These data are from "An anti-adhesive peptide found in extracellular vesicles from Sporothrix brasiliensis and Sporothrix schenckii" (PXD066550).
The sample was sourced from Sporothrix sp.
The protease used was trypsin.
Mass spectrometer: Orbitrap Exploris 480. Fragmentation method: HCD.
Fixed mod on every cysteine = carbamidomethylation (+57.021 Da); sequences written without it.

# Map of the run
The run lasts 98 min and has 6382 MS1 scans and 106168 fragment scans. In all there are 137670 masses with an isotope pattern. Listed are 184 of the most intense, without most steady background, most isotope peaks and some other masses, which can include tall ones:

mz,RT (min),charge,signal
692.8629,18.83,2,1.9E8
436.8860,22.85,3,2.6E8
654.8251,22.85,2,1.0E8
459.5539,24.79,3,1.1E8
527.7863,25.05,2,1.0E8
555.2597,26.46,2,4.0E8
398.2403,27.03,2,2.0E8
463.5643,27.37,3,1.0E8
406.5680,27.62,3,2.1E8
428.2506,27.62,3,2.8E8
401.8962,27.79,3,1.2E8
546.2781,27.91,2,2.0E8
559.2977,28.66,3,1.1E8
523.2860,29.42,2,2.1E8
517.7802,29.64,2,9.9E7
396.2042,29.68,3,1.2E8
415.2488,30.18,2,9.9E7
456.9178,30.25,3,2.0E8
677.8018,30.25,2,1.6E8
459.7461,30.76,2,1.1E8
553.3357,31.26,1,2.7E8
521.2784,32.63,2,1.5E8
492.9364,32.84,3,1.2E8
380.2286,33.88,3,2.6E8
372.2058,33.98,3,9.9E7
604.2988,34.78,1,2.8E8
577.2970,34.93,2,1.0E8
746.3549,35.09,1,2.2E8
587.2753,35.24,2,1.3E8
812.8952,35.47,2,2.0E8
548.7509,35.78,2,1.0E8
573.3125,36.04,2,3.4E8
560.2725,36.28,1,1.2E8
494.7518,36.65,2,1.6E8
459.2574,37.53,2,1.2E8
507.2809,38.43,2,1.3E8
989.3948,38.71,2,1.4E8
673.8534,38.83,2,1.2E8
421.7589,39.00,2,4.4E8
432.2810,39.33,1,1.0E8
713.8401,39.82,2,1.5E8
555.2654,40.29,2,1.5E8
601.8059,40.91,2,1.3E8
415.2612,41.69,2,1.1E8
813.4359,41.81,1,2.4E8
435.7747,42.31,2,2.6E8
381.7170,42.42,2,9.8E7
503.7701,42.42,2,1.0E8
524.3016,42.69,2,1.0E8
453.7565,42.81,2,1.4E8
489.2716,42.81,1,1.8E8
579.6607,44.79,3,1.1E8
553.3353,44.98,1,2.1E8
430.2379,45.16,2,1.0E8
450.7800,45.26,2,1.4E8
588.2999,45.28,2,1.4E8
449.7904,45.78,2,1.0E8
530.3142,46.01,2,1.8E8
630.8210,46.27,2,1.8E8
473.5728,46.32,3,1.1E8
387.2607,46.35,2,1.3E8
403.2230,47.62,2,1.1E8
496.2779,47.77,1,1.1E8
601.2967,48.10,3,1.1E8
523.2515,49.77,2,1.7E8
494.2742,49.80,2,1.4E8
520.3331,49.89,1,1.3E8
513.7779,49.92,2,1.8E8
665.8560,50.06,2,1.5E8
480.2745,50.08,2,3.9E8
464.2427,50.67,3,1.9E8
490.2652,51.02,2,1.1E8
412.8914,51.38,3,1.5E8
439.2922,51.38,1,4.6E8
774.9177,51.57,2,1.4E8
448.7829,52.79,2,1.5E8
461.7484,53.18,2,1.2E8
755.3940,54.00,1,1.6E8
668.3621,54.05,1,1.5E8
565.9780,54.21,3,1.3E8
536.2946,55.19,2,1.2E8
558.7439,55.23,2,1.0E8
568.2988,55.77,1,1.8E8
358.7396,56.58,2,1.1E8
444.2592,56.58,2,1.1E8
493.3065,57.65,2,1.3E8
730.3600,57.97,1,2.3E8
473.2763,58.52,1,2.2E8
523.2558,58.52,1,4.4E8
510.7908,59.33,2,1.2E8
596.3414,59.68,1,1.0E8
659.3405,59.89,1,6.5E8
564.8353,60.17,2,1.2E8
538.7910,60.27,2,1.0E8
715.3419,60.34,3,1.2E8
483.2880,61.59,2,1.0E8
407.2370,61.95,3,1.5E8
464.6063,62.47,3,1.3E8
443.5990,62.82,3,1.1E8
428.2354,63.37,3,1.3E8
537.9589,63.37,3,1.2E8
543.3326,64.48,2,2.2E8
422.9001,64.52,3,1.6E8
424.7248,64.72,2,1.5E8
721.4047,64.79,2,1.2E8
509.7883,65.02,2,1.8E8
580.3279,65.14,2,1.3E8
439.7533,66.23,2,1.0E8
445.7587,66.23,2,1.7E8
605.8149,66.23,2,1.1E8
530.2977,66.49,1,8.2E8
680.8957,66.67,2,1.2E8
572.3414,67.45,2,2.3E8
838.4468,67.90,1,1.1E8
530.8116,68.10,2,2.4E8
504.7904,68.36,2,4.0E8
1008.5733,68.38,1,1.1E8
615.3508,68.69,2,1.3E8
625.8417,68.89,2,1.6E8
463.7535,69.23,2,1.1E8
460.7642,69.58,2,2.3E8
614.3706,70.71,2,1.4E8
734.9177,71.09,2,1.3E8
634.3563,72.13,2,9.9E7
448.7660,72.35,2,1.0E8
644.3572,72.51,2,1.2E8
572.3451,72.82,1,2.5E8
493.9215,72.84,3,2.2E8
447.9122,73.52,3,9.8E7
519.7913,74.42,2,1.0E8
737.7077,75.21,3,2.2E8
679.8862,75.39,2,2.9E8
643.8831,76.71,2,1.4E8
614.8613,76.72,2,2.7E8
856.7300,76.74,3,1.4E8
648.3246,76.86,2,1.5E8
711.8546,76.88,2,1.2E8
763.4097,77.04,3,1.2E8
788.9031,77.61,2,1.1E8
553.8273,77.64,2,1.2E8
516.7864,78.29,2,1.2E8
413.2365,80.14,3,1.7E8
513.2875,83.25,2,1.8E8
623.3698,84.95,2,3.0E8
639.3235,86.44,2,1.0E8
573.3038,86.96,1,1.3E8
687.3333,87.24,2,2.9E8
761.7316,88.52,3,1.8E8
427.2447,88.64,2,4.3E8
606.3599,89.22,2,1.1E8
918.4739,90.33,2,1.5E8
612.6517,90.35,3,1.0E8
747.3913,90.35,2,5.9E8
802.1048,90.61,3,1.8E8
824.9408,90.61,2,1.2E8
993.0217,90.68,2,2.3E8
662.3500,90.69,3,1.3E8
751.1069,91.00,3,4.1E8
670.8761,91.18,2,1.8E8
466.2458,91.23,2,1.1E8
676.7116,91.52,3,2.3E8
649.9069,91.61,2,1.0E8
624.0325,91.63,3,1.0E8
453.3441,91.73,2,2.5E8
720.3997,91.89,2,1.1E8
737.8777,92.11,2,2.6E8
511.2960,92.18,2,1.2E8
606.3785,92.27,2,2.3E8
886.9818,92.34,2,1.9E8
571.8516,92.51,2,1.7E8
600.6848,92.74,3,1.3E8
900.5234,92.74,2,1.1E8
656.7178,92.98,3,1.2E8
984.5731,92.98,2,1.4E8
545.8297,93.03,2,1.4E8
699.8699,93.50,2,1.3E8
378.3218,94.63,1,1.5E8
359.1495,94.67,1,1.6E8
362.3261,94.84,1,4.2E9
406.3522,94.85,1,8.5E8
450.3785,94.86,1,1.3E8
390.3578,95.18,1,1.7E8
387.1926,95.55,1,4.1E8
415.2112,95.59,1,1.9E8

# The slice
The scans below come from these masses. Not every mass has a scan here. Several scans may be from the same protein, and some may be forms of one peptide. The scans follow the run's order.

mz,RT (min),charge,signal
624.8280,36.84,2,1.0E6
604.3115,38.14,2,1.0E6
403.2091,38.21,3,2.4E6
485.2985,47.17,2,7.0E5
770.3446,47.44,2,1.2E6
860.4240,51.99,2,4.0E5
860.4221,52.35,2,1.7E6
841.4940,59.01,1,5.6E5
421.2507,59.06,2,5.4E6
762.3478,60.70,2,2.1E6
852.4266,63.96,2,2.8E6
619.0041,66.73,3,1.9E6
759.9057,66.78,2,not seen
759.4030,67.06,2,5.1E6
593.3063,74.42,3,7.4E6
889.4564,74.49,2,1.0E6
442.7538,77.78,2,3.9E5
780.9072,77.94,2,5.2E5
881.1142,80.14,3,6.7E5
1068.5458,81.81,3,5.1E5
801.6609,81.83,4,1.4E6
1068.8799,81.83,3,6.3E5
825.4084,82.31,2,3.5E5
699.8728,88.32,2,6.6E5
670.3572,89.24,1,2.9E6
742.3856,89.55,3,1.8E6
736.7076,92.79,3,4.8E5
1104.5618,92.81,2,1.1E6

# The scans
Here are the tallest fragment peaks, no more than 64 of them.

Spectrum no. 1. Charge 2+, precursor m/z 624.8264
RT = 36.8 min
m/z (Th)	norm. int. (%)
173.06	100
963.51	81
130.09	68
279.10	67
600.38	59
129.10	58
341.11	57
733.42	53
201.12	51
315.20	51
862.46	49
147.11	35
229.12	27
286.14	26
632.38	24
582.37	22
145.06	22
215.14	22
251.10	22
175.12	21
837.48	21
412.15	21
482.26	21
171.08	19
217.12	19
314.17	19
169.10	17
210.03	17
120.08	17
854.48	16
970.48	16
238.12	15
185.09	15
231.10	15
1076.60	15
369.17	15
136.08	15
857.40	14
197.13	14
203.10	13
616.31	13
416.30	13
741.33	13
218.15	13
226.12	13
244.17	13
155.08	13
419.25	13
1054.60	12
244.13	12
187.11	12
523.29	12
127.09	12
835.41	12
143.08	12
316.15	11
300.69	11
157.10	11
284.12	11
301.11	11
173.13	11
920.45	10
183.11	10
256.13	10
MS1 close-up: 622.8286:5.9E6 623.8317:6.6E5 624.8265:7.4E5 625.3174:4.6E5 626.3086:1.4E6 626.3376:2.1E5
Peptide candidates:
- [Carbamyl]-EITETSEIRK | 0.90
Ion assignments: y(1) 147.11; y(3) 416.30; y(5) 632.38; y(6) 733.42; y(7) 862.46; y(8) 963.51; y(8)^2 482.26; y(9) 1076.60; b(1) 173.06; b(2) 286.14; y(1)-H2O 129.10; y(1)-NH3 130.09; b(3)-H2O 369.17; a(1) 145.06; prec-NH3^2 616.31

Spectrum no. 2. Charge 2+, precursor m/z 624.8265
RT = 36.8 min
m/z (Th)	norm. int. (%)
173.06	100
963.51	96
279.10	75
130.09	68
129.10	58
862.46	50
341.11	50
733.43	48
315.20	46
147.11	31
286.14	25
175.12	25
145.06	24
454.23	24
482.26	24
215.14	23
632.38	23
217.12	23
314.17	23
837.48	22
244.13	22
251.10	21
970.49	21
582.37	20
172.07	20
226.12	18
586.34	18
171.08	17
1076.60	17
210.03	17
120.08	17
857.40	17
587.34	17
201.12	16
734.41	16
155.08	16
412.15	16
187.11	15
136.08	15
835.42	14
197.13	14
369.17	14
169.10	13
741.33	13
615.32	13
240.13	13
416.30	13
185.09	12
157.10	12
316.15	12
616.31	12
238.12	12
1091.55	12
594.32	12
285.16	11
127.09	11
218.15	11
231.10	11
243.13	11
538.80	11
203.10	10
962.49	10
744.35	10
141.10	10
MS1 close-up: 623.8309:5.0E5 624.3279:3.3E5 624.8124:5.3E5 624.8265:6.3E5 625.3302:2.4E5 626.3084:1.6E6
Same precursor as scan 1 and at about the same time. The peaks in common include that scan's y(1), y(3), y(5), y(6), y(7), y(8), y(8)^2 and y(9).
Peptide candidates:
- [Carbamyl]-EITETSEIRK | 0.90
Ion assignments: y(1) 147.11; y(3) 416.30; y(5) 632.38; y(6) 733.43; y(7) 862.46; y(8) 963.51; y(8)^2 482.26; y(9) 1076.60; y(9)^2 538.80; b(1) 173.06; b(2) 286.14; y(1)-H2O 129.10; y(1)-NH3 130.09; b(3)-H2O 369.17; a(1) 145.06; prec-NH3^2 616.31

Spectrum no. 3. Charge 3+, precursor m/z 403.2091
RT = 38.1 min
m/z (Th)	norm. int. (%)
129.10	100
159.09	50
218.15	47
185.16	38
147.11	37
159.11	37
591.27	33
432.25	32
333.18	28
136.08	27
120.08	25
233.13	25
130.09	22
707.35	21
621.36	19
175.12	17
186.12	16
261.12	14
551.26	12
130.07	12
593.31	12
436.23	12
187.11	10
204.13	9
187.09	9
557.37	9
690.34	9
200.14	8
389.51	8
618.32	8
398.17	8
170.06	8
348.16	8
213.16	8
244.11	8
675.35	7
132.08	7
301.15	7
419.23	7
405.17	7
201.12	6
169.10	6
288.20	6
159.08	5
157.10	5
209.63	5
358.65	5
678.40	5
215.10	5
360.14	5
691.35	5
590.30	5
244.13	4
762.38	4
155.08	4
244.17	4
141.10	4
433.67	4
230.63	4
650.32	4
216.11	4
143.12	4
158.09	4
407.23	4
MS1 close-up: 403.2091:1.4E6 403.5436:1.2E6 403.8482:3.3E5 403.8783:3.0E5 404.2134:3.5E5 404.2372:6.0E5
Peptide candidates:
- GKPYSGWVDAK | 0.99
Ion assignments: y(1) 147.11; y(2) 218.15; y(3) 333.18; y(4) 432.25; y(5) 618.32; y(6) 675.35; y(7) 762.38; b(2) 186.12; b(6) 590.30; y(1)-H2O 129.10; y(1)-NH3 130.09; y(2)-H2O 200.14; y(2)-NH3 201.12; y(5)-NH3^2 301.15; b(2)-NH3 169.10; PYS internal 348.16; PYSG internal 405.17; Imm-Y 136.08; Imm-W 159.09

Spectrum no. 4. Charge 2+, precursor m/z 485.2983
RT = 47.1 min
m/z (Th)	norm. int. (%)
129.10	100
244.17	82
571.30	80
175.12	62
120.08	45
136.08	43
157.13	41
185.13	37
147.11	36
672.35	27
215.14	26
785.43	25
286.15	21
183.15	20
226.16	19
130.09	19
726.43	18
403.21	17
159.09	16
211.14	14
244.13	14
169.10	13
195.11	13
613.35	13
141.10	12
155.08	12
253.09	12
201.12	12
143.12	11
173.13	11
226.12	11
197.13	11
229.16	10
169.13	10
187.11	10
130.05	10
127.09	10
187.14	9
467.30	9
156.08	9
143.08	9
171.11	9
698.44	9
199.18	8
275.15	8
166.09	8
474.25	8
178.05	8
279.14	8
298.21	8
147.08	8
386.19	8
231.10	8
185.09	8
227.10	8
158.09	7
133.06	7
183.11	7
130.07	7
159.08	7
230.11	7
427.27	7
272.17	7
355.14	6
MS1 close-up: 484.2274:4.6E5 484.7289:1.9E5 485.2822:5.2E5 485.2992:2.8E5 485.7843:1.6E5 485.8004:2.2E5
Peptide candidates:
- KGAGLWIPK | 0.98
Ion assignments: y(1) 147.11; y(2) 244.17; y(4)^2 272.17; b(5) 427.27; b(6) 613.35; b(7) 726.43; y(1)-H2O 129.10; y(1)-NH3 130.09; y(2)-H2O 226.16; b(2)-NH3 169.10; a(7) 698.44; Imm-W 159.09

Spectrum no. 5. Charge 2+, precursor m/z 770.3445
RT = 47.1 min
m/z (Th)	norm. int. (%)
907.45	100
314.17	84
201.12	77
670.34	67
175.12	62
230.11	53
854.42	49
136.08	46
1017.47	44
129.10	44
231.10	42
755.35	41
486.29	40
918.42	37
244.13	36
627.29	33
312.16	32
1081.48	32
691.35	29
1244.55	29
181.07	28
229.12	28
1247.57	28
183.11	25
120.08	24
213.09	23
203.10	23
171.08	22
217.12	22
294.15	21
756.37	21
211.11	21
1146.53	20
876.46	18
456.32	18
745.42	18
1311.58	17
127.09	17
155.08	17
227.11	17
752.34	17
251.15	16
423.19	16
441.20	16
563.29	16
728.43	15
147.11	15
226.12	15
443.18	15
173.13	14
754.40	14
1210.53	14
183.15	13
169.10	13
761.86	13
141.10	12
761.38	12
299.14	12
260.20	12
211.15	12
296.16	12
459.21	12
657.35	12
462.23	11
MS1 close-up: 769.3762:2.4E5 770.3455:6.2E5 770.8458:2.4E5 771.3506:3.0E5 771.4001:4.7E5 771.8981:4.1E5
Peptide candidates:
- EVTEYYQAM[Oxidation]YAR | 0.99
Ion assignments: y(1) 175.12; y(5) 627.29; y(6) 755.35; y(7) 918.42; y(8) 1081.48; y(9) 1210.53; y(10) 1311.58; b(2) 229.12; b(4) 459.21; y(5)-CH4SO 563.29; y(6)-CH4SO 691.35; y(7)-CH4SO 854.42; y(9)-CH4SO 1146.53; y(10)-CH4SO 1247.57; b(2)-H2O 211.11; b(3)-H2O 312.16; b(4)-H2O 441.20; a(2) 201.12; Imm-Y 136.08

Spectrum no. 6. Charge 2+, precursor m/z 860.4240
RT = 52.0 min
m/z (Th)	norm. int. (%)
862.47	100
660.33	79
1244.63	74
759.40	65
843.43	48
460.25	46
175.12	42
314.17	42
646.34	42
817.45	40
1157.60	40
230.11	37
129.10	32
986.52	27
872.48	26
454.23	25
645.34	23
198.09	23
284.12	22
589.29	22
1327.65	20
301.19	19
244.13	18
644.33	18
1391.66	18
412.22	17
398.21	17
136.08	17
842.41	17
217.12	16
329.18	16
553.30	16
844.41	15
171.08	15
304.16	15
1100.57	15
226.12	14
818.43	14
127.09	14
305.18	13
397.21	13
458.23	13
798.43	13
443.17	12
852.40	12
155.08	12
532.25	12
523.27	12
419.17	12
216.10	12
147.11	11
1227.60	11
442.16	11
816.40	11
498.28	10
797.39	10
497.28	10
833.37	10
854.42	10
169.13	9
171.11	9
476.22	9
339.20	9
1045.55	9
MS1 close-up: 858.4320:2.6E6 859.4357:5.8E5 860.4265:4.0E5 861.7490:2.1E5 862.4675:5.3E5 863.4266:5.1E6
Peptide candidates:
- GTGLM[Oxidation]SGNNIVAEGVER | 0.99
Ion assignments: y(1) 175.12; y(2) 304.16; y(4) 460.25; y(5) 589.29; y(6) 660.33; y(7) 759.40; y(8) 872.48; y(9) 986.52; y(10) 1100.57; y(11) 1157.60; y(12) 1244.63; y(13) 1391.66; b(3) 216.10; b(4) 329.18; b(5) 476.22; y(12)-NH3 1227.60; y(13)-CH4SO 1327.65; b(3)-H2O 198.09; b(5)-CH4SO 412.22; a(4) 301.19

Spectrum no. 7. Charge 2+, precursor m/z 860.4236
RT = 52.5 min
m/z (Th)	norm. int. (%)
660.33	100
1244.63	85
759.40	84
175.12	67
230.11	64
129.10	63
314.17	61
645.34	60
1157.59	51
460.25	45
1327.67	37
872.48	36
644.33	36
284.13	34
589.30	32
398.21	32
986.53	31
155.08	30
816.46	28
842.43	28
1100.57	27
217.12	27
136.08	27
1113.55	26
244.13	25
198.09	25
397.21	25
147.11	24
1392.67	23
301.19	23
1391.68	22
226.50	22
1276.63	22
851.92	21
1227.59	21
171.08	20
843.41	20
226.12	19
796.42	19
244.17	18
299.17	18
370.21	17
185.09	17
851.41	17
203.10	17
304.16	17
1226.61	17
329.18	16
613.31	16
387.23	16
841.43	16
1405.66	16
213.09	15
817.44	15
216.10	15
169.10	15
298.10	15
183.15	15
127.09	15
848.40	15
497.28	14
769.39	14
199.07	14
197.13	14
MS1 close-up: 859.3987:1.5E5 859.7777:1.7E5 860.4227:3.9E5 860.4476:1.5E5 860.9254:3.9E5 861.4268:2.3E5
Same precursor as scan 6. The peaks in common include scan 6's y(6), y(7), y(8), y(9), y(10), y(11), y(12) and y(13).
Peptide candidates:
- GTGLM[Oxidation]SGNNIVAEGVER | 0.99
Ion assignments: y(1) 175.12; y(2) 304.16; y(4) 460.25; y(5) 589.30; y(6) 660.33; y(7) 759.40; y(8) 872.48; y(9) 986.53; y(10) 1100.57; y(11) 1157.59; y(12) 1244.63; y(13) 1391.68; b(3) 216.10; b(4) 329.18; y(12)-H2O 1226.61; y(12)-NH3 1227.59; y(13)-CH4SO 1327.67; b(3)-H2O 198.09; b(12)-H2O 1113.55; a(4) 301.19; prec-H2O^2 851.41; prec-NH3^2 851.92

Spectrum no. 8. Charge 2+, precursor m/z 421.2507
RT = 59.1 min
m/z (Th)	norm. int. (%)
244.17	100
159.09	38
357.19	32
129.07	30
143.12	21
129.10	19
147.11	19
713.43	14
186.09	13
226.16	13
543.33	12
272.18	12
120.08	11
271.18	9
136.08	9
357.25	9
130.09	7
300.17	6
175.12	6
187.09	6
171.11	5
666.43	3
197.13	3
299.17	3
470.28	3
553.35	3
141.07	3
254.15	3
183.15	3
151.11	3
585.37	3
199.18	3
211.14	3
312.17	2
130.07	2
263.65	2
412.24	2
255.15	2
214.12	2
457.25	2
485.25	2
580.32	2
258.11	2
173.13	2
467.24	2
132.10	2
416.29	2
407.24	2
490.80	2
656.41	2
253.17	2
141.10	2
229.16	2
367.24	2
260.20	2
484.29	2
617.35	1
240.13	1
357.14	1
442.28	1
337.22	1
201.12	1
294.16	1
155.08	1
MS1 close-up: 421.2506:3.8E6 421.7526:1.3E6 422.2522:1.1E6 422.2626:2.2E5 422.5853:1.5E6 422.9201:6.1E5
Against scan 4, the neutral mass is about 128.10 Da lighter. Shared peaks include scan 4's y(1) and y(2). Moved by the same mass: scan 4's b(5) to 299.17 (b(4) here), b(6) to 485.25 (b(5) here).
Peptide candidates:
- GAGLWIPK | 0.99
Ion assignments: y(1) 147.11; y(2) 244.17; y(3) 357.25; y(4) 543.33; y(5) 656.41; y(6) 713.43; b(2) 129.07; b(3) 186.09; b(4) 299.17; b(5) 485.25; y(1)-H2O 129.10; y(1)-NH3 130.09; y(2)-H2O 226.16; y(4)-NH3^2 263.65; b(5)-H2O 467.24; b(6)-H2O 580.32; a(4) 271.18; a(5) 457.25; prec-H2O^2 412.24; GL-CO internal 143.12; GL internal 171.11; IP-CO internal 183.15; IP internal 211.14; LW-CO internal 272.18; LW internal 300.17; GLW internal 357.19; GLWI internal 470.28; Imm-W 159.09

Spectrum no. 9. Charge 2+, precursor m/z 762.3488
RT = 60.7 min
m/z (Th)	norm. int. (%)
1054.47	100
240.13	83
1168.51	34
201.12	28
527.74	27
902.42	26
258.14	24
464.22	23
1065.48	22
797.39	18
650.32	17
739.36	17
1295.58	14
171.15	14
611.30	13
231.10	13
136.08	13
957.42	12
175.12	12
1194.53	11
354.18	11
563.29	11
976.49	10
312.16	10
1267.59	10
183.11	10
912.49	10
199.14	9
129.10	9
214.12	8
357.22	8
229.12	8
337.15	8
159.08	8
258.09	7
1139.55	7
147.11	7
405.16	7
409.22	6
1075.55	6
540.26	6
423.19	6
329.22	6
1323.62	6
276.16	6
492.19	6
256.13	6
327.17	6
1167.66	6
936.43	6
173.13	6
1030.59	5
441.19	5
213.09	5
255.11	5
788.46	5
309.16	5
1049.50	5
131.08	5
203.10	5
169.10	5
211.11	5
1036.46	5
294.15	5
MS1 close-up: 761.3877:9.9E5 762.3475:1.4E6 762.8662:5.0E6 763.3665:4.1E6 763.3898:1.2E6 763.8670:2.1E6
Against scan 5, the neutral mass is about 15.99 Da lighter. The peaks in common include that scan's b(2) and y(1). Moved by the same mass: scan 5's y(5) to 611.30, y(6) to 739.36, y(7) to 902.42, y(8) to 1065.48, y(9) to 1194.53.
Peptide candidates:
- EVTEYYQAMYAR | 0.99
Ion assignments: y(1) 175.12; y(3) 409.22; y(4) 540.26; y(5) 611.30; y(6) 739.36; y(7) 902.42; y(8) 1065.48; y(9) 1194.53; y(10) 1295.58; b(2) 229.12; b(2)-H2O 211.11; b(3)-H2O 312.16; b(4)-H2O 441.19; a(2) 201.12; Imm-Y 136.08

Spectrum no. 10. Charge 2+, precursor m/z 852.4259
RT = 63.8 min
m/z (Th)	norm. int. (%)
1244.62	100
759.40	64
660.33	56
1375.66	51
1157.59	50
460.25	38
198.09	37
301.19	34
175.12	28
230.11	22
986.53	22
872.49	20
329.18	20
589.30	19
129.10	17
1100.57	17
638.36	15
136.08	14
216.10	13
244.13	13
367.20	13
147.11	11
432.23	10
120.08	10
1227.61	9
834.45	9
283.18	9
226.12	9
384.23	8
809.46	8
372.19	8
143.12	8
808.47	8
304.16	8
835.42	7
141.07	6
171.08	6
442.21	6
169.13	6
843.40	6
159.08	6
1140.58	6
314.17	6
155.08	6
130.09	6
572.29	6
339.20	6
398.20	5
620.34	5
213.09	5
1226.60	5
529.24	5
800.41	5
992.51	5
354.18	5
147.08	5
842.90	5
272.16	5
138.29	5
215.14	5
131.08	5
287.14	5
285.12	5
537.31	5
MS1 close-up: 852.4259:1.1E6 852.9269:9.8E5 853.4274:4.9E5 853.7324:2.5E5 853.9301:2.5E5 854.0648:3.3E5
Against scan 7, this peptide measures about 16.00 Da lighter. The peaks in common include scan 7's y(5), y(6), y(7), y(8), y(9), y(10), y(11) and y(12). Moved by the same mass: that scan's y(13) to 1375.66.
Peptide candidates:
- GTGLMSGNNIVAEGVER | 0.99
Ion assignments: y(1) 175.12; y(2) 304.16; y(4) 460.25; y(5) 589.30; y(6) 660.33; y(7) 759.40; y(8) 872.49; y(9) 986.53; y(10) 1100.57; y(11) 1157.59; y(12) 1244.62; y(13) 1375.66; b(2) 159.08; b(3) 216.10; b(4) 329.18; y(2)-NH3 287.14; y(11)-NH3 1140.58; y(12)-NH3 1227.61; b(2)-H2O 141.07; b(3)-H2O 198.09; b(5)-H2O 442.21; b(6)-H2O 529.24; a(2) 131.08; a(4) 301.19; TGL internal 272.16

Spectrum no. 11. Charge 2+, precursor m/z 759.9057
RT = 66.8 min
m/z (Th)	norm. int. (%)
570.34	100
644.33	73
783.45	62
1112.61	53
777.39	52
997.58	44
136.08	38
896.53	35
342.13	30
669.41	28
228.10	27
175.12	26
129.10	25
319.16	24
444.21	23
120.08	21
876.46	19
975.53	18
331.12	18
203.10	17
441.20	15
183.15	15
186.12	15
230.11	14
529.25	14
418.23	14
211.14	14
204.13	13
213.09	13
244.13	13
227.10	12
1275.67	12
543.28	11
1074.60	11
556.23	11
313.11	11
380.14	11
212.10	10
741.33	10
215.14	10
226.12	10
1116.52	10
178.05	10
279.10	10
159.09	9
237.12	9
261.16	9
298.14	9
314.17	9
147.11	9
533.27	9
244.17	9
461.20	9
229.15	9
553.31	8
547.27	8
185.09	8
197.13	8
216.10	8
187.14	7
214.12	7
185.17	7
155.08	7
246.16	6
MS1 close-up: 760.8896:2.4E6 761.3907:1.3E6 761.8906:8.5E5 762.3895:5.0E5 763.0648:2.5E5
Peptide candidates:
- DSQLVVVPFNQGSK selected as M+1 | 0.98
Ion assignments: y(1) 147.11; y(5) 533.27; y(7) 777.39; y(8) 876.46; y(9) 975.53; y(10) 1074.60; b(3) 331.12; b(4) 444.21; b(5) 543.28; y(1)-H2O 129.10; b(3)-H2O 313.11; Imm-F 120.08

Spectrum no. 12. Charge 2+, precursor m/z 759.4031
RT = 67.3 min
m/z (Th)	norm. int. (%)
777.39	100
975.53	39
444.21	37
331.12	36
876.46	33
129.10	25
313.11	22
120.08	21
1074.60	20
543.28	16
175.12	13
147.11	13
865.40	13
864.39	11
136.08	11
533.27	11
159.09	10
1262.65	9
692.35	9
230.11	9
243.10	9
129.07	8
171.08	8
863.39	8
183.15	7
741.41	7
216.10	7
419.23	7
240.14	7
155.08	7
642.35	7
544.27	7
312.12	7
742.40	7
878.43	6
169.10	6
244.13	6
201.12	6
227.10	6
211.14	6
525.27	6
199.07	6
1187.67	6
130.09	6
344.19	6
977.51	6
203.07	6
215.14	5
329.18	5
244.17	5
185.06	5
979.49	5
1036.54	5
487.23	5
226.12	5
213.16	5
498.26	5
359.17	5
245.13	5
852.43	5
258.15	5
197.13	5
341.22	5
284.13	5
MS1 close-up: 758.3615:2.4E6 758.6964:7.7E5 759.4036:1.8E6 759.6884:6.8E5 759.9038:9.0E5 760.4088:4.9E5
Peptide candidates:
- DSQLVVVPFNQGSK | 0.99
Ion assignments: y(1) 147.11; y(4) 419.23; y(5) 533.27; y(7) 777.39; y(8) 876.46; y(9) 975.53; y(10) 1074.60; y(11) 1187.67; b(2) 203.07; b(3) 331.12; b(4) 444.21; b(5) 543.28; b(6) 642.35; b(7) 741.41; y(1)-H2O 129.10; y(1)-NH3 130.09; b(2)-H2O 185.06; b(3)-H2O 313.11; VP internal 197.13; LV internal 213.16; SQ internal 216.10; PF internal 245.13; SQL internal 329.18; QLV internal 341.22; PFN internal 359.17; PFNQ internal 487.23; Imm-F 120.08

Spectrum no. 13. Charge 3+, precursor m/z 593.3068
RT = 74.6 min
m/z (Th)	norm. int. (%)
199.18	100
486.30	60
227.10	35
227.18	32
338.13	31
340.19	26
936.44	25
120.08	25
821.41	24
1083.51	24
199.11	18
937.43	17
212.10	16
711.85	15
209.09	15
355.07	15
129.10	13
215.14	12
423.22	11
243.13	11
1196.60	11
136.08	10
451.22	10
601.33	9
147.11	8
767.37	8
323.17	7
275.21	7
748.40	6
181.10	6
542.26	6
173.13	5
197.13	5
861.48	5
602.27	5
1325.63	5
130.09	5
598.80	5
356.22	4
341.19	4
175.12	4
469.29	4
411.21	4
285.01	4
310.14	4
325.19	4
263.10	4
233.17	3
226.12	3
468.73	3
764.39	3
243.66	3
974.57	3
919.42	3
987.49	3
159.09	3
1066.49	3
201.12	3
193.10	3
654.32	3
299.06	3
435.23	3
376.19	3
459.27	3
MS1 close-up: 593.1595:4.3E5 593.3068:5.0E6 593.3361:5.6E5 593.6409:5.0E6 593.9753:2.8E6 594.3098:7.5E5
Peptide candidates:
- LIEPELFDGYDPNKK | 0.99
Ion assignments: y(1) 147.11; y(2) 275.21; y(4) 486.30; y(4)^2 243.66; y(5) 601.33; y(6) 764.39; y(7) 821.41; y(7)^2 411.21; y(8) 936.44; y(8)^2 468.73; y(9) 1083.51; y(9)^2 542.26; y(10) 1196.60; y(10)^2 598.80; y(11) 1325.63; y(12)^2 711.85; b(2) 227.18; b(3) 356.22; y(1)-H2O 129.10; y(1)-NH3 130.09; y(8)-NH3 919.42; y(9)-NH3 1066.49; y(11)-H2O^2 654.32; y(13)-H2O^2 767.37; a(2) 199.18; EP-CO internal 199.11; EP-H2O internal 209.09; PN internal 212.10; IE-CO internal 215.14; EP internal 227.10; IE internal 243.13; FD internal 263.10; LFD internal 376.19; Imm-F 120.08; Imm-Y 136.08

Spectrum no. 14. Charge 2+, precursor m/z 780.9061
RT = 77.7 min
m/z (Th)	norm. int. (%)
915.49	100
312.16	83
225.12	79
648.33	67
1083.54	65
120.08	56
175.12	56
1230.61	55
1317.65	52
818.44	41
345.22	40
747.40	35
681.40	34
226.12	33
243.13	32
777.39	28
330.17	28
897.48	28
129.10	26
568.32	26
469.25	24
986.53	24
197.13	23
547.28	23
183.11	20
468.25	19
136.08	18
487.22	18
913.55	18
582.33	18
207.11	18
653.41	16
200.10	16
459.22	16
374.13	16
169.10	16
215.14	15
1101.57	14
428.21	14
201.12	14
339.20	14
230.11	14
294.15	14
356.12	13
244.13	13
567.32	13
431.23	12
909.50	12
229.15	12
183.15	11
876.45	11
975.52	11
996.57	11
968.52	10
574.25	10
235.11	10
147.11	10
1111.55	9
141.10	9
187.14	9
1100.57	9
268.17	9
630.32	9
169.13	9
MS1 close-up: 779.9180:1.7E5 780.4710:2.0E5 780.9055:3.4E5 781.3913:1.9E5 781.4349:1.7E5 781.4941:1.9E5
Peptide candidates:
- [Carbamyl]-DSQLVVVPFNQGSK | 0.30
Ion assignments: y(1) 147.11; y(7) 777.39; y(8) 876.45; y(9) 975.52; b(3) 374.13; b(4) 487.22; y(1)-H2O 129.10; b(3)-H2O 356.12; Imm-F 120.08

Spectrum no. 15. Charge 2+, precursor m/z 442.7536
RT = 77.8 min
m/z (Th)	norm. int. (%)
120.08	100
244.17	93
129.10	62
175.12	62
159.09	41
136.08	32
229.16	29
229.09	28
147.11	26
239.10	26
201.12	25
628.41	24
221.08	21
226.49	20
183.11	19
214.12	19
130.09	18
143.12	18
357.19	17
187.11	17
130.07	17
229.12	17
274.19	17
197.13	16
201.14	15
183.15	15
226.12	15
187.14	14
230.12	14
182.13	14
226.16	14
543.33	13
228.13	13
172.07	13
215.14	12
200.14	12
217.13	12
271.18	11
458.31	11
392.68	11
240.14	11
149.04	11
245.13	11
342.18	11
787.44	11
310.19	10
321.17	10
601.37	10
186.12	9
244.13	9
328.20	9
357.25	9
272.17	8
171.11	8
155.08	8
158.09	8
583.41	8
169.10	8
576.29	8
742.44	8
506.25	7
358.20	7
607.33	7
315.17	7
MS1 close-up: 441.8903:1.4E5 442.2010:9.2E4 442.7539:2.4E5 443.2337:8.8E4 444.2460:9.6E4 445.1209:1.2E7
Against scan 8, this peptide measures about 43.01 Da heavier. The peaks in common include scan 8's y(1), y(2), y(3) and y(4). Moved by the same mass: scan 8's b(2) to 172.07, b(3) to 229.09, b(4) to 342.18.
Peptide candidates:
- [Carbamyl]-GAGLWIPK | 0.85
Ion assignments: y(1) 147.11; y(2) 244.17; y(3) 357.25; y(4) 543.33; b(2) 172.07; b(3) 229.09; b(4) 342.18; y(1)-H2O 129.10; y(1)-NH3 130.09; y(2)-H2O 226.16; GLW internal 357.19; Imm-W 159.09

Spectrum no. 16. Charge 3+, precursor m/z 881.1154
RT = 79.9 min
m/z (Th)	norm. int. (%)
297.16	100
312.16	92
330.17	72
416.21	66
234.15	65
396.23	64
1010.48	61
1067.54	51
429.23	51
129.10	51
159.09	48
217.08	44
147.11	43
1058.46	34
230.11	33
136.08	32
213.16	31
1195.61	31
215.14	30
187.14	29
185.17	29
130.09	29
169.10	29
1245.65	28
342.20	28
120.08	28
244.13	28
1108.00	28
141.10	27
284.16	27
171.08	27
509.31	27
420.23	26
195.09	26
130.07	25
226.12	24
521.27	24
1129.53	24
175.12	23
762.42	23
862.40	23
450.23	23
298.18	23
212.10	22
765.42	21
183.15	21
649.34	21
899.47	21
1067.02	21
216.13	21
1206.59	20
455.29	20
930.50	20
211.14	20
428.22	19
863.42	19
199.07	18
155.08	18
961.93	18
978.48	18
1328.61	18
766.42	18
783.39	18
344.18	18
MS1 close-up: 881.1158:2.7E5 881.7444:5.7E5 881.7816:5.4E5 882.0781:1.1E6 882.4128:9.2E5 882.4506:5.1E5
Peptide candidates:
- PAQVILPLSPNHGTFGNDGLYSESK | 0.90
Ion assignments: y(1) 147.11; y(2) 234.15; y(4) 450.23; y(7) 783.39; y(18)^2 961.93; y(19)^2 1010.48; y(20)^2 1067.02; b(2) 169.10; b(3) 297.16; b(4) 396.23; b(5) 509.31; y(1)-H2O 129.10; y(1)-NH3 130.09; y(2)-H2O 216.13; b(23)-H2O^2 1195.61; a(2) 141.10; Imm-F 120.08; Imm-Y 136.08

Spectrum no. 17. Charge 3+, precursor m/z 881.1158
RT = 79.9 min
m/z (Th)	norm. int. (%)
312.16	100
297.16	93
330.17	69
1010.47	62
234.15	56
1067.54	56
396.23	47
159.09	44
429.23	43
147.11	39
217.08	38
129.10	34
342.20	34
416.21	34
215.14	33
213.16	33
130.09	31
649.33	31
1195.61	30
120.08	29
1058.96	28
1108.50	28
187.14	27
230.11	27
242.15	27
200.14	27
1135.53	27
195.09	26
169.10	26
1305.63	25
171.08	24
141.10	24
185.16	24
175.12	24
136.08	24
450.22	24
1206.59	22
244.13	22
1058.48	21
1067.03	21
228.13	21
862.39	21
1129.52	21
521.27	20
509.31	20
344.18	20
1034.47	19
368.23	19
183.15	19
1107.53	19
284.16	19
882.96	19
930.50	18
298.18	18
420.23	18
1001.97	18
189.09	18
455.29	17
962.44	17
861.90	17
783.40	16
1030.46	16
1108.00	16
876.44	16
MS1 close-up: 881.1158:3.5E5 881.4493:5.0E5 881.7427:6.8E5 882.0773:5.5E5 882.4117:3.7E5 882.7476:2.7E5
The same precursor as scan 16 and at about the same time. Recurring here: scan 16's b(4), b(5), y(1), y(2), y(4), y(7), y(19)^2 and y(20)^2.
Peptide candidates:
- PAQVILPLSPNHGTFGNDGLYSESK | 0.90
Ion assignments: y(1) 147.11; y(2) 234.15; y(4) 450.22; y(7) 783.40; y(16)^2 861.90; y(19)^2 1010.47; y(20)^2 1067.03; b(2) 169.10; b(3) 297.16; b(4) 396.23; b(5) 509.31; y(1)-H2O 129.10; y(1)-NH3 130.09; y(19)-NH3^2 1001.97; a(2) 141.10; a(4) 368.23; PLS internal 298.18; Imm-F 120.08; Imm-Y 136.08; y(16)^2 isotope 862.39

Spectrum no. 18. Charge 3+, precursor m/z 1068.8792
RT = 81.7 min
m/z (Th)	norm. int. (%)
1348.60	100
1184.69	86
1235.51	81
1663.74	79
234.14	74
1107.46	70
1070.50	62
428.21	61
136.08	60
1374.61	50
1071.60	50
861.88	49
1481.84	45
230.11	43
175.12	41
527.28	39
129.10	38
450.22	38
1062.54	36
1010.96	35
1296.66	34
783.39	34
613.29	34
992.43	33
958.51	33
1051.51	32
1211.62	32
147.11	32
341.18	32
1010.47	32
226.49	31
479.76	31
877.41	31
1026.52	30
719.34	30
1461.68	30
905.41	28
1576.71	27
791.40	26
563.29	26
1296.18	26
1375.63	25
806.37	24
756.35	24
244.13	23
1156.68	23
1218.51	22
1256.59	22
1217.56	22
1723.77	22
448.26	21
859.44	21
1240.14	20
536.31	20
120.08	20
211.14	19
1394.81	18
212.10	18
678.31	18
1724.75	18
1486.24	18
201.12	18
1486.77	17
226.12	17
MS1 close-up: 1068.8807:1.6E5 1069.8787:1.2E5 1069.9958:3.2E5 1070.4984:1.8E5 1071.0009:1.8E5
Peptide candidates:
- GFTTRPAQVILPLSPNHGTFGNDGLYSESK selected as M+1 | 0.90
Ion assignments: y(1) 147.11; y(2) 234.14; y(4) 450.22; y(5) 613.29; y(7) 783.39; y(13) 1374.61; y(14)^2 756.35; y(16)^2 861.88; y(17)^2 905.41; y(19)^2 1010.47; b(5) 563.29; b(8) 859.44; b(9) 958.51; b(9)^2 479.76; b(10) 1071.60; b(10)^2 536.31; b(11) 1184.69; b(13) 1394.81; b(14) 1481.84; b(25)^2 1296.18; y(1)-H2O 129.10; a(11) 1156.68; prec-H2O^3 1062.54; Imm-F 120.08; Imm-Y 136.08

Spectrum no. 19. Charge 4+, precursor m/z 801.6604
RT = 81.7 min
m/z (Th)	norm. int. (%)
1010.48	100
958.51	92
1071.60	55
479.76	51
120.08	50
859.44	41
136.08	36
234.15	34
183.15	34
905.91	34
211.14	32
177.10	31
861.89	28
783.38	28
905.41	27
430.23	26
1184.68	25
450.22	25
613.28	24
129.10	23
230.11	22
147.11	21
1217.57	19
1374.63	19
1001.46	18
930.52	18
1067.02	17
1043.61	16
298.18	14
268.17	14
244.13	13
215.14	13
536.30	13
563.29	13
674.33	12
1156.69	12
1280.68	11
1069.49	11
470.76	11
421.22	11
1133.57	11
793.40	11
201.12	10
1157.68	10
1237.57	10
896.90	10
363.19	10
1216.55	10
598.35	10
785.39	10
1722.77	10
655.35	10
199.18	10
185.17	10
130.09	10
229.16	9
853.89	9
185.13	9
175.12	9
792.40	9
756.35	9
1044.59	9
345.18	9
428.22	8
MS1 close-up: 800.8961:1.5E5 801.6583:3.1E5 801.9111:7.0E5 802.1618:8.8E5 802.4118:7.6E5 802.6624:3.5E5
Compared with scan 17, the neutral mass is about 562.29 Da heavier. The peaks in common include scan 17's y(1), y(2), y(4), y(7), y(16)^2, y(19)^2 and y(20)^2. Moved by the same mass: scan 17's b(3) to 859.44 (b(8) here), b(4) to 958.51 (b(9) here), b(5) to 1071.60 (b(10) here).
Peptide candidates:
- GFTTRPAQVILPLSPNHGTFGNDGLYSESK | 0.99
Ion assignments: y(1) 147.11; y(2) 234.15; y(3) 363.19; y(4) 450.22; y(5) 613.28; y(7) 783.38; y(10) 1069.49; y(11) 1216.55; y(13) 1374.63; y(14)^2 756.35; y(16) 1722.77; y(16)^2 861.89; y(17)^2 905.41; y(19)^2 1010.48; y(20)^2 1067.02; b(5) 563.29; b(8) 859.44; b(8)^2 430.23; b(9) 958.51; b(9)^2 479.76; b(10) 1071.60; b(10)^2 536.30; b(11) 1184.68; y(1)-H2O 129.10; y(1)-NH3 130.09; y(3)-H2O 345.18; y(17)-NH3^2 896.90; y(19)-H2O^2 1001.46; b(8)-H2O^2 421.22; b(9)-H2O^2 470.76; a(2) 177.10; a(9) 930.52; a(10) 1043.61; a(11) 1156.69; LP-CO internal 183.15; LS internal 201.12; LP internal 211.14; PLS internal 298.18; Imm-F 120.08; Imm-Y 136.08; y(17)^2 isotope 905.91

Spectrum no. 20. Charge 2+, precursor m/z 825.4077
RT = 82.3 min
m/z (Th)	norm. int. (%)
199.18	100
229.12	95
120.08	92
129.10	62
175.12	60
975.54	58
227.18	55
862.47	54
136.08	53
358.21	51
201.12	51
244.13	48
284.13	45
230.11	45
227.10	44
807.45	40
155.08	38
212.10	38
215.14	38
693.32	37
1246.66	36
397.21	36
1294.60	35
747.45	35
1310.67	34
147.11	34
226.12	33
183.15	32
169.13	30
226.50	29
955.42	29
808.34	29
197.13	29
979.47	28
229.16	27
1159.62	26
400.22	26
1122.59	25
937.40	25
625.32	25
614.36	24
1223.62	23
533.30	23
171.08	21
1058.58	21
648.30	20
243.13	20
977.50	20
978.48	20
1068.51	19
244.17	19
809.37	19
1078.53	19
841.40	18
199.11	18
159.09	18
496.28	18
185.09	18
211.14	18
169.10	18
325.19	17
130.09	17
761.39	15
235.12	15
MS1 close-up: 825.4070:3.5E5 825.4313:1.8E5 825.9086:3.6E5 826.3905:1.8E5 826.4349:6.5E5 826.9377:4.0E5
Compared with scan 13, the neutral mass is about 128.10 Da lighter. Recurring here: scan 13's b(2) and y(1). Moved by the same mass: scan 13's y(4) to 358.21 (y(3) here), y(7) to 693.32 (y(6) here), y(9) to 955.42 (y(8) here), y(10) to 1068.51 (y(9) here).
Peptide candidates:
- LIEPELFDGYDPNK | 0.99
Ion assignments: y(1) 147.11; y(3) 358.21; y(6) 693.32; y(8) 955.42; y(9) 1068.51; y(11) 1294.60; b(2) 227.18; y(1)-H2O 129.10; y(1)-NH3 130.09; y(2)-NH3 244.13; y(8)-H2O 937.40; a(2) 199.18; Imm-F 120.08; Imm-Y 136.08

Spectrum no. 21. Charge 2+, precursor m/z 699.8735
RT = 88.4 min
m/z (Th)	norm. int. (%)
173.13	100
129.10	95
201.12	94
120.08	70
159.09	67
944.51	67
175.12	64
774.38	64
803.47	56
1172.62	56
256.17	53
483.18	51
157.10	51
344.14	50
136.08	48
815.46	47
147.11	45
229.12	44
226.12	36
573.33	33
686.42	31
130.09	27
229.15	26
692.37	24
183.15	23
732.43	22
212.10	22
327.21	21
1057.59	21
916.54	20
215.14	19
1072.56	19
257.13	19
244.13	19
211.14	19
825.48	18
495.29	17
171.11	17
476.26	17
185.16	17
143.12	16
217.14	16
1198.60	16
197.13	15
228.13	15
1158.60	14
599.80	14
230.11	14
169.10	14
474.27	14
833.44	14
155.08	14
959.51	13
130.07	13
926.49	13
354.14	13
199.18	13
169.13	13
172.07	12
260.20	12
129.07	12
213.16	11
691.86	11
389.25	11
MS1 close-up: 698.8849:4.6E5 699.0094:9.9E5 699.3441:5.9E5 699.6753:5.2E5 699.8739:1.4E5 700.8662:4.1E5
Peptide candidates:
- [Carbamyl]-LVAGQIPTGWDAK | 0.40
Ion assignments: y(1) 147.11; y(7) 774.38; b(1) 157.10; b(2) 256.17; b(3) 327.21; y(1)-NH3 130.09; y(2)-NH3 201.12; a(1) 129.10; VAG internal 228.13; AGQ internal 257.13; Imm-W 159.09

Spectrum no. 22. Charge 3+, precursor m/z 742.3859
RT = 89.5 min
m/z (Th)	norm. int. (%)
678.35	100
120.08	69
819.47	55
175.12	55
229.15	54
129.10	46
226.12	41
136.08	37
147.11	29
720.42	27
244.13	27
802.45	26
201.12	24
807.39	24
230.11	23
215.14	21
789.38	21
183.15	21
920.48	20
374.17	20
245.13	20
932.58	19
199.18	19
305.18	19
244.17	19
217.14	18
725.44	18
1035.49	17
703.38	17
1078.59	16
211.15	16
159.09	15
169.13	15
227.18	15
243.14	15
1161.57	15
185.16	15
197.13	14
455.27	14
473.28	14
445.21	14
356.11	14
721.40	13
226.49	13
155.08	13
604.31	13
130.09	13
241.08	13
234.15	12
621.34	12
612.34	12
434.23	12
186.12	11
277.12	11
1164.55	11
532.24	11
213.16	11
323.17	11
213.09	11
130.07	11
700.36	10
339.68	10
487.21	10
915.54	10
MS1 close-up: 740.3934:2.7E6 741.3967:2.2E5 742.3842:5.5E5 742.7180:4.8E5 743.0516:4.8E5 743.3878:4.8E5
Peptide candidates:
- QLLHEVVIEEDLEPFEASK | 0.99
Ion assignments: y(1) 147.11; y(2) 234.15; y(3) 305.18; y(4) 434.23; y(6) 678.35; y(6)^2 339.68; y(7) 807.39; y(8) 920.48; y(9) 1035.49; y(10) 1164.55; b(5) 621.34; b(6) 720.42; b(7) 819.47; y(1)-H2O 129.10; y(1)-NH3 130.09; y(7)-H2O 789.38; b(5)-NH3 604.31; b(6)-NH3 703.38; b(7)-NH3 802.45; b(8)-NH3 915.54; EPF internal 374.17; PFEA internal 445.21; IEED internal 487.21; PFEAS internal 532.24; Imm-F 120.08

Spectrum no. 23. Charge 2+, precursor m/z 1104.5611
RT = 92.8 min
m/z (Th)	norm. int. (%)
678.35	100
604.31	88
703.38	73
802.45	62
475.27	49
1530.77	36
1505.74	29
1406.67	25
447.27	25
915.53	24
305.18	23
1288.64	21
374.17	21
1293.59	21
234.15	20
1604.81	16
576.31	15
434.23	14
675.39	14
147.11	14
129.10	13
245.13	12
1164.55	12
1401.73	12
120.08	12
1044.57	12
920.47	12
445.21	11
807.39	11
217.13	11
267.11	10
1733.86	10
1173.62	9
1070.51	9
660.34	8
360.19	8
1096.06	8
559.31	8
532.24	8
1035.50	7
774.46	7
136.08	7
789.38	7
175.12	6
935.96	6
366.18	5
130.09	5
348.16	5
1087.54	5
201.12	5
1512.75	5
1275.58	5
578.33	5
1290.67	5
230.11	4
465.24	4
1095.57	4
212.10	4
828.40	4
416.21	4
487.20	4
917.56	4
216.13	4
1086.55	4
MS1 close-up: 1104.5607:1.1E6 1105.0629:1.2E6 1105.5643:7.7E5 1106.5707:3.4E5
Against scan 22, this peptide measures about 17.03 Da lighter. Recurring here: that scan's y(2), y(3), y(4), y(6), y(7), y(8), y(9) and y(10). Shifted by that mass: scan 22's b(5) to 604.31, b(6) to 703.38, b(7) to 802.45.
Peptide candidates:
- [Gln->pyro-Glu]-QLLHEVVIEEDLEPFEASK | 0.99
Ion assignments: y(1) 147.11; y(2) 234.15; y(3) 305.18; y(4) 434.23; y(6) 678.35; y(7) 807.39; y(8) 920.47; y(9) 1035.50; y(10) 1164.55; y(11) 1293.59; y(12) 1406.67; y(13) 1505.74; y(14) 1604.81; y(15) 1733.86; y(16)^2 935.96; b(4) 475.27; b(5) 604.31; b(6) 703.38; b(7) 802.45; b(8) 915.53; b(9) 1044.57; b(10) 1173.62; b(11) 1288.64; b(12) 1401.73; b(13) 1530.77; y(1)-H2O 129.10; y(1)-NH3 130.09; y(2)-H2O 216.13; y(4)-H2O 416.21; y(6)-H2O 660.34; y(7)-H2O 789.38; y(11)-H2O 1275.58; b(13)-H2O 1512.75; a(4) 447.27; a(5) 576.31; a(6) 675.39; a(7) 774.46; prec-NH3^2 1096.06; PF-CO internal 217.13; PF internal 245.13; HE internal 267.11; HEV internal 366.18; EPF internal 374.17; PFEA internal 445.21; HEVV internal 465.24; IEED internal 487.20; PFEAS internal 532.24; Imm-F 120.08

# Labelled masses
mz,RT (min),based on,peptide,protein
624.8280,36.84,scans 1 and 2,[Carbamyl]-EITETSEIRK,Fatty acid synthase subunit alpha (A0ABP0B1I3)
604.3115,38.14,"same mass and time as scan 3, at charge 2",GKPYSGWVDAK,Fatty acid synthase subunit alpha (A0ABP0B1I3)
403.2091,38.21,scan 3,GKPYSGWVDAK,Fatty acid synthase subunit alpha (A0ABP0B1I3)
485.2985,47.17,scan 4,KGAGLWIPK,Fatty acid synthase subunit alpha (A0ABP0B1I3)
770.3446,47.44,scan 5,EVTEYYQAM[Oxidation]YAR,Fatty acid synthase subunit alpha (A0ABP0B1I3)
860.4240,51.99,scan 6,GTGLM[Oxidation]SGNNIVAEGVER,Fatty acid synthase subunit alpha (A0ABP0B1I3)
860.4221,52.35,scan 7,GTGLM[Oxidation]SGNNIVAEGVER,Fatty acid synthase subunit alpha (A0ABP0B1I3)
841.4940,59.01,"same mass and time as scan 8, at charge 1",GAGLWIPK,Fatty acid synthase subunit alpha (A0ABP0B1I3)
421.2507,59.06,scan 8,GAGLWIPK,Fatty acid synthase subunit alpha (A0ABP0B1I3)
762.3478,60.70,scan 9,EVTEYYQAMYAR,Fatty acid synthase subunit alpha (A0ABP0B1I3)
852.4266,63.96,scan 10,GTGLMSGNNIVAEGVER,Fatty acid synthase subunit alpha (A0ABP0B1I3)
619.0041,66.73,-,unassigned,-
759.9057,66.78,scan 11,DSQLVVVPFNQGSK selected as M+1,Fatty acid synthase subunit alpha (A0ABP0B1I3)
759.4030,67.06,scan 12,DSQLVVVPFNQGSK,Fatty acid synthase subunit alpha (A0ABP0B1I3)
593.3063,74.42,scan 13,LIEPELFDGYDPNKK,Fatty acid synthase subunit alpha (A0ABP0B1I3)
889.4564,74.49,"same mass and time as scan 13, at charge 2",LIEPELFDGYDPNKK,Fatty acid synthase subunit alpha (A0ABP0B1I3)
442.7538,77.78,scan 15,[Carbamyl]-GAGLWIPK,Fatty acid synthase subunit alpha (A0ABP0B1I3)
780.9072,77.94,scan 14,[Carbamyl]-DSQLVVVPFNQGSK (only a guess),"Fatty acid synthase subunit alpha (A0ABP0B1I3), if the peptide is right"
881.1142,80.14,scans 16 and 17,PAQVILPLSPNHGTFGNDGLYSESK,Fatty acid synthase subunit alpha (A0ABP0B1I3)
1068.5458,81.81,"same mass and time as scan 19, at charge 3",GFTTRPAQVILPLSPNHGTFGNDGLYSESK,Fatty acid synthase subunit alpha (A0ABP0B1I3)
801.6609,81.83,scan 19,GFTTRPAQVILPLSPNHGTFGNDGLYSESK,Fatty acid synthase subunit alpha (A0ABP0B1I3)
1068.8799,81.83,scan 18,GFTTRPAQVILPLSPNHGTFGNDGLYSESK selected as M+1,Fatty acid synthase subunit alpha (A0ABP0B1I3)
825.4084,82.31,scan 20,LIEPELFDGYDPNK,Fatty acid synthase subunit alpha (A0ABP0B1I3)
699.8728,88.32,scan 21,[Carbamyl]-LVAGQIPTGWDAK (only a guess),"Fatty acid synthase subunit alpha (A0ABP0B1I3), if the peptide is right"
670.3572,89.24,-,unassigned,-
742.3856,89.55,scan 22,QLLHEVVIEEDLEPFEASK,Fatty acid synthase subunit alpha (A0ABP0B1I3)
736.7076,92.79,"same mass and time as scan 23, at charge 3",[Gln->pyro-Glu]-QLLHEVVIEEDLEPFEASK,Fatty acid synthase subunit alpha (A0ABP0B1I3)
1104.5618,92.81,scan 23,[Gln->pyro-Glu]-QLLHEVVIEEDLEPFEASK,Fatty acid synthase subunit alpha (A0ABP0B1I3)

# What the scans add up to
- Scans 1, 2, 3, 4, 5, 6, 7, 8, 9, 10, 11, 12, 13, 15, 16, 17, 18, 19, 20, 22 and 23: 12 peptides of Fatty acid synthase subunit alpha (FAS1_1, A0ABP0B1I3, Sporothrix eucalyptigena). These scans cover residues 685-696, 701-714, 784-813, 844-860, 916-925, 1039-1049, 1075-1108 and 1139-1147 of its 1862 residues. Scans 14 and 21 may belong here too.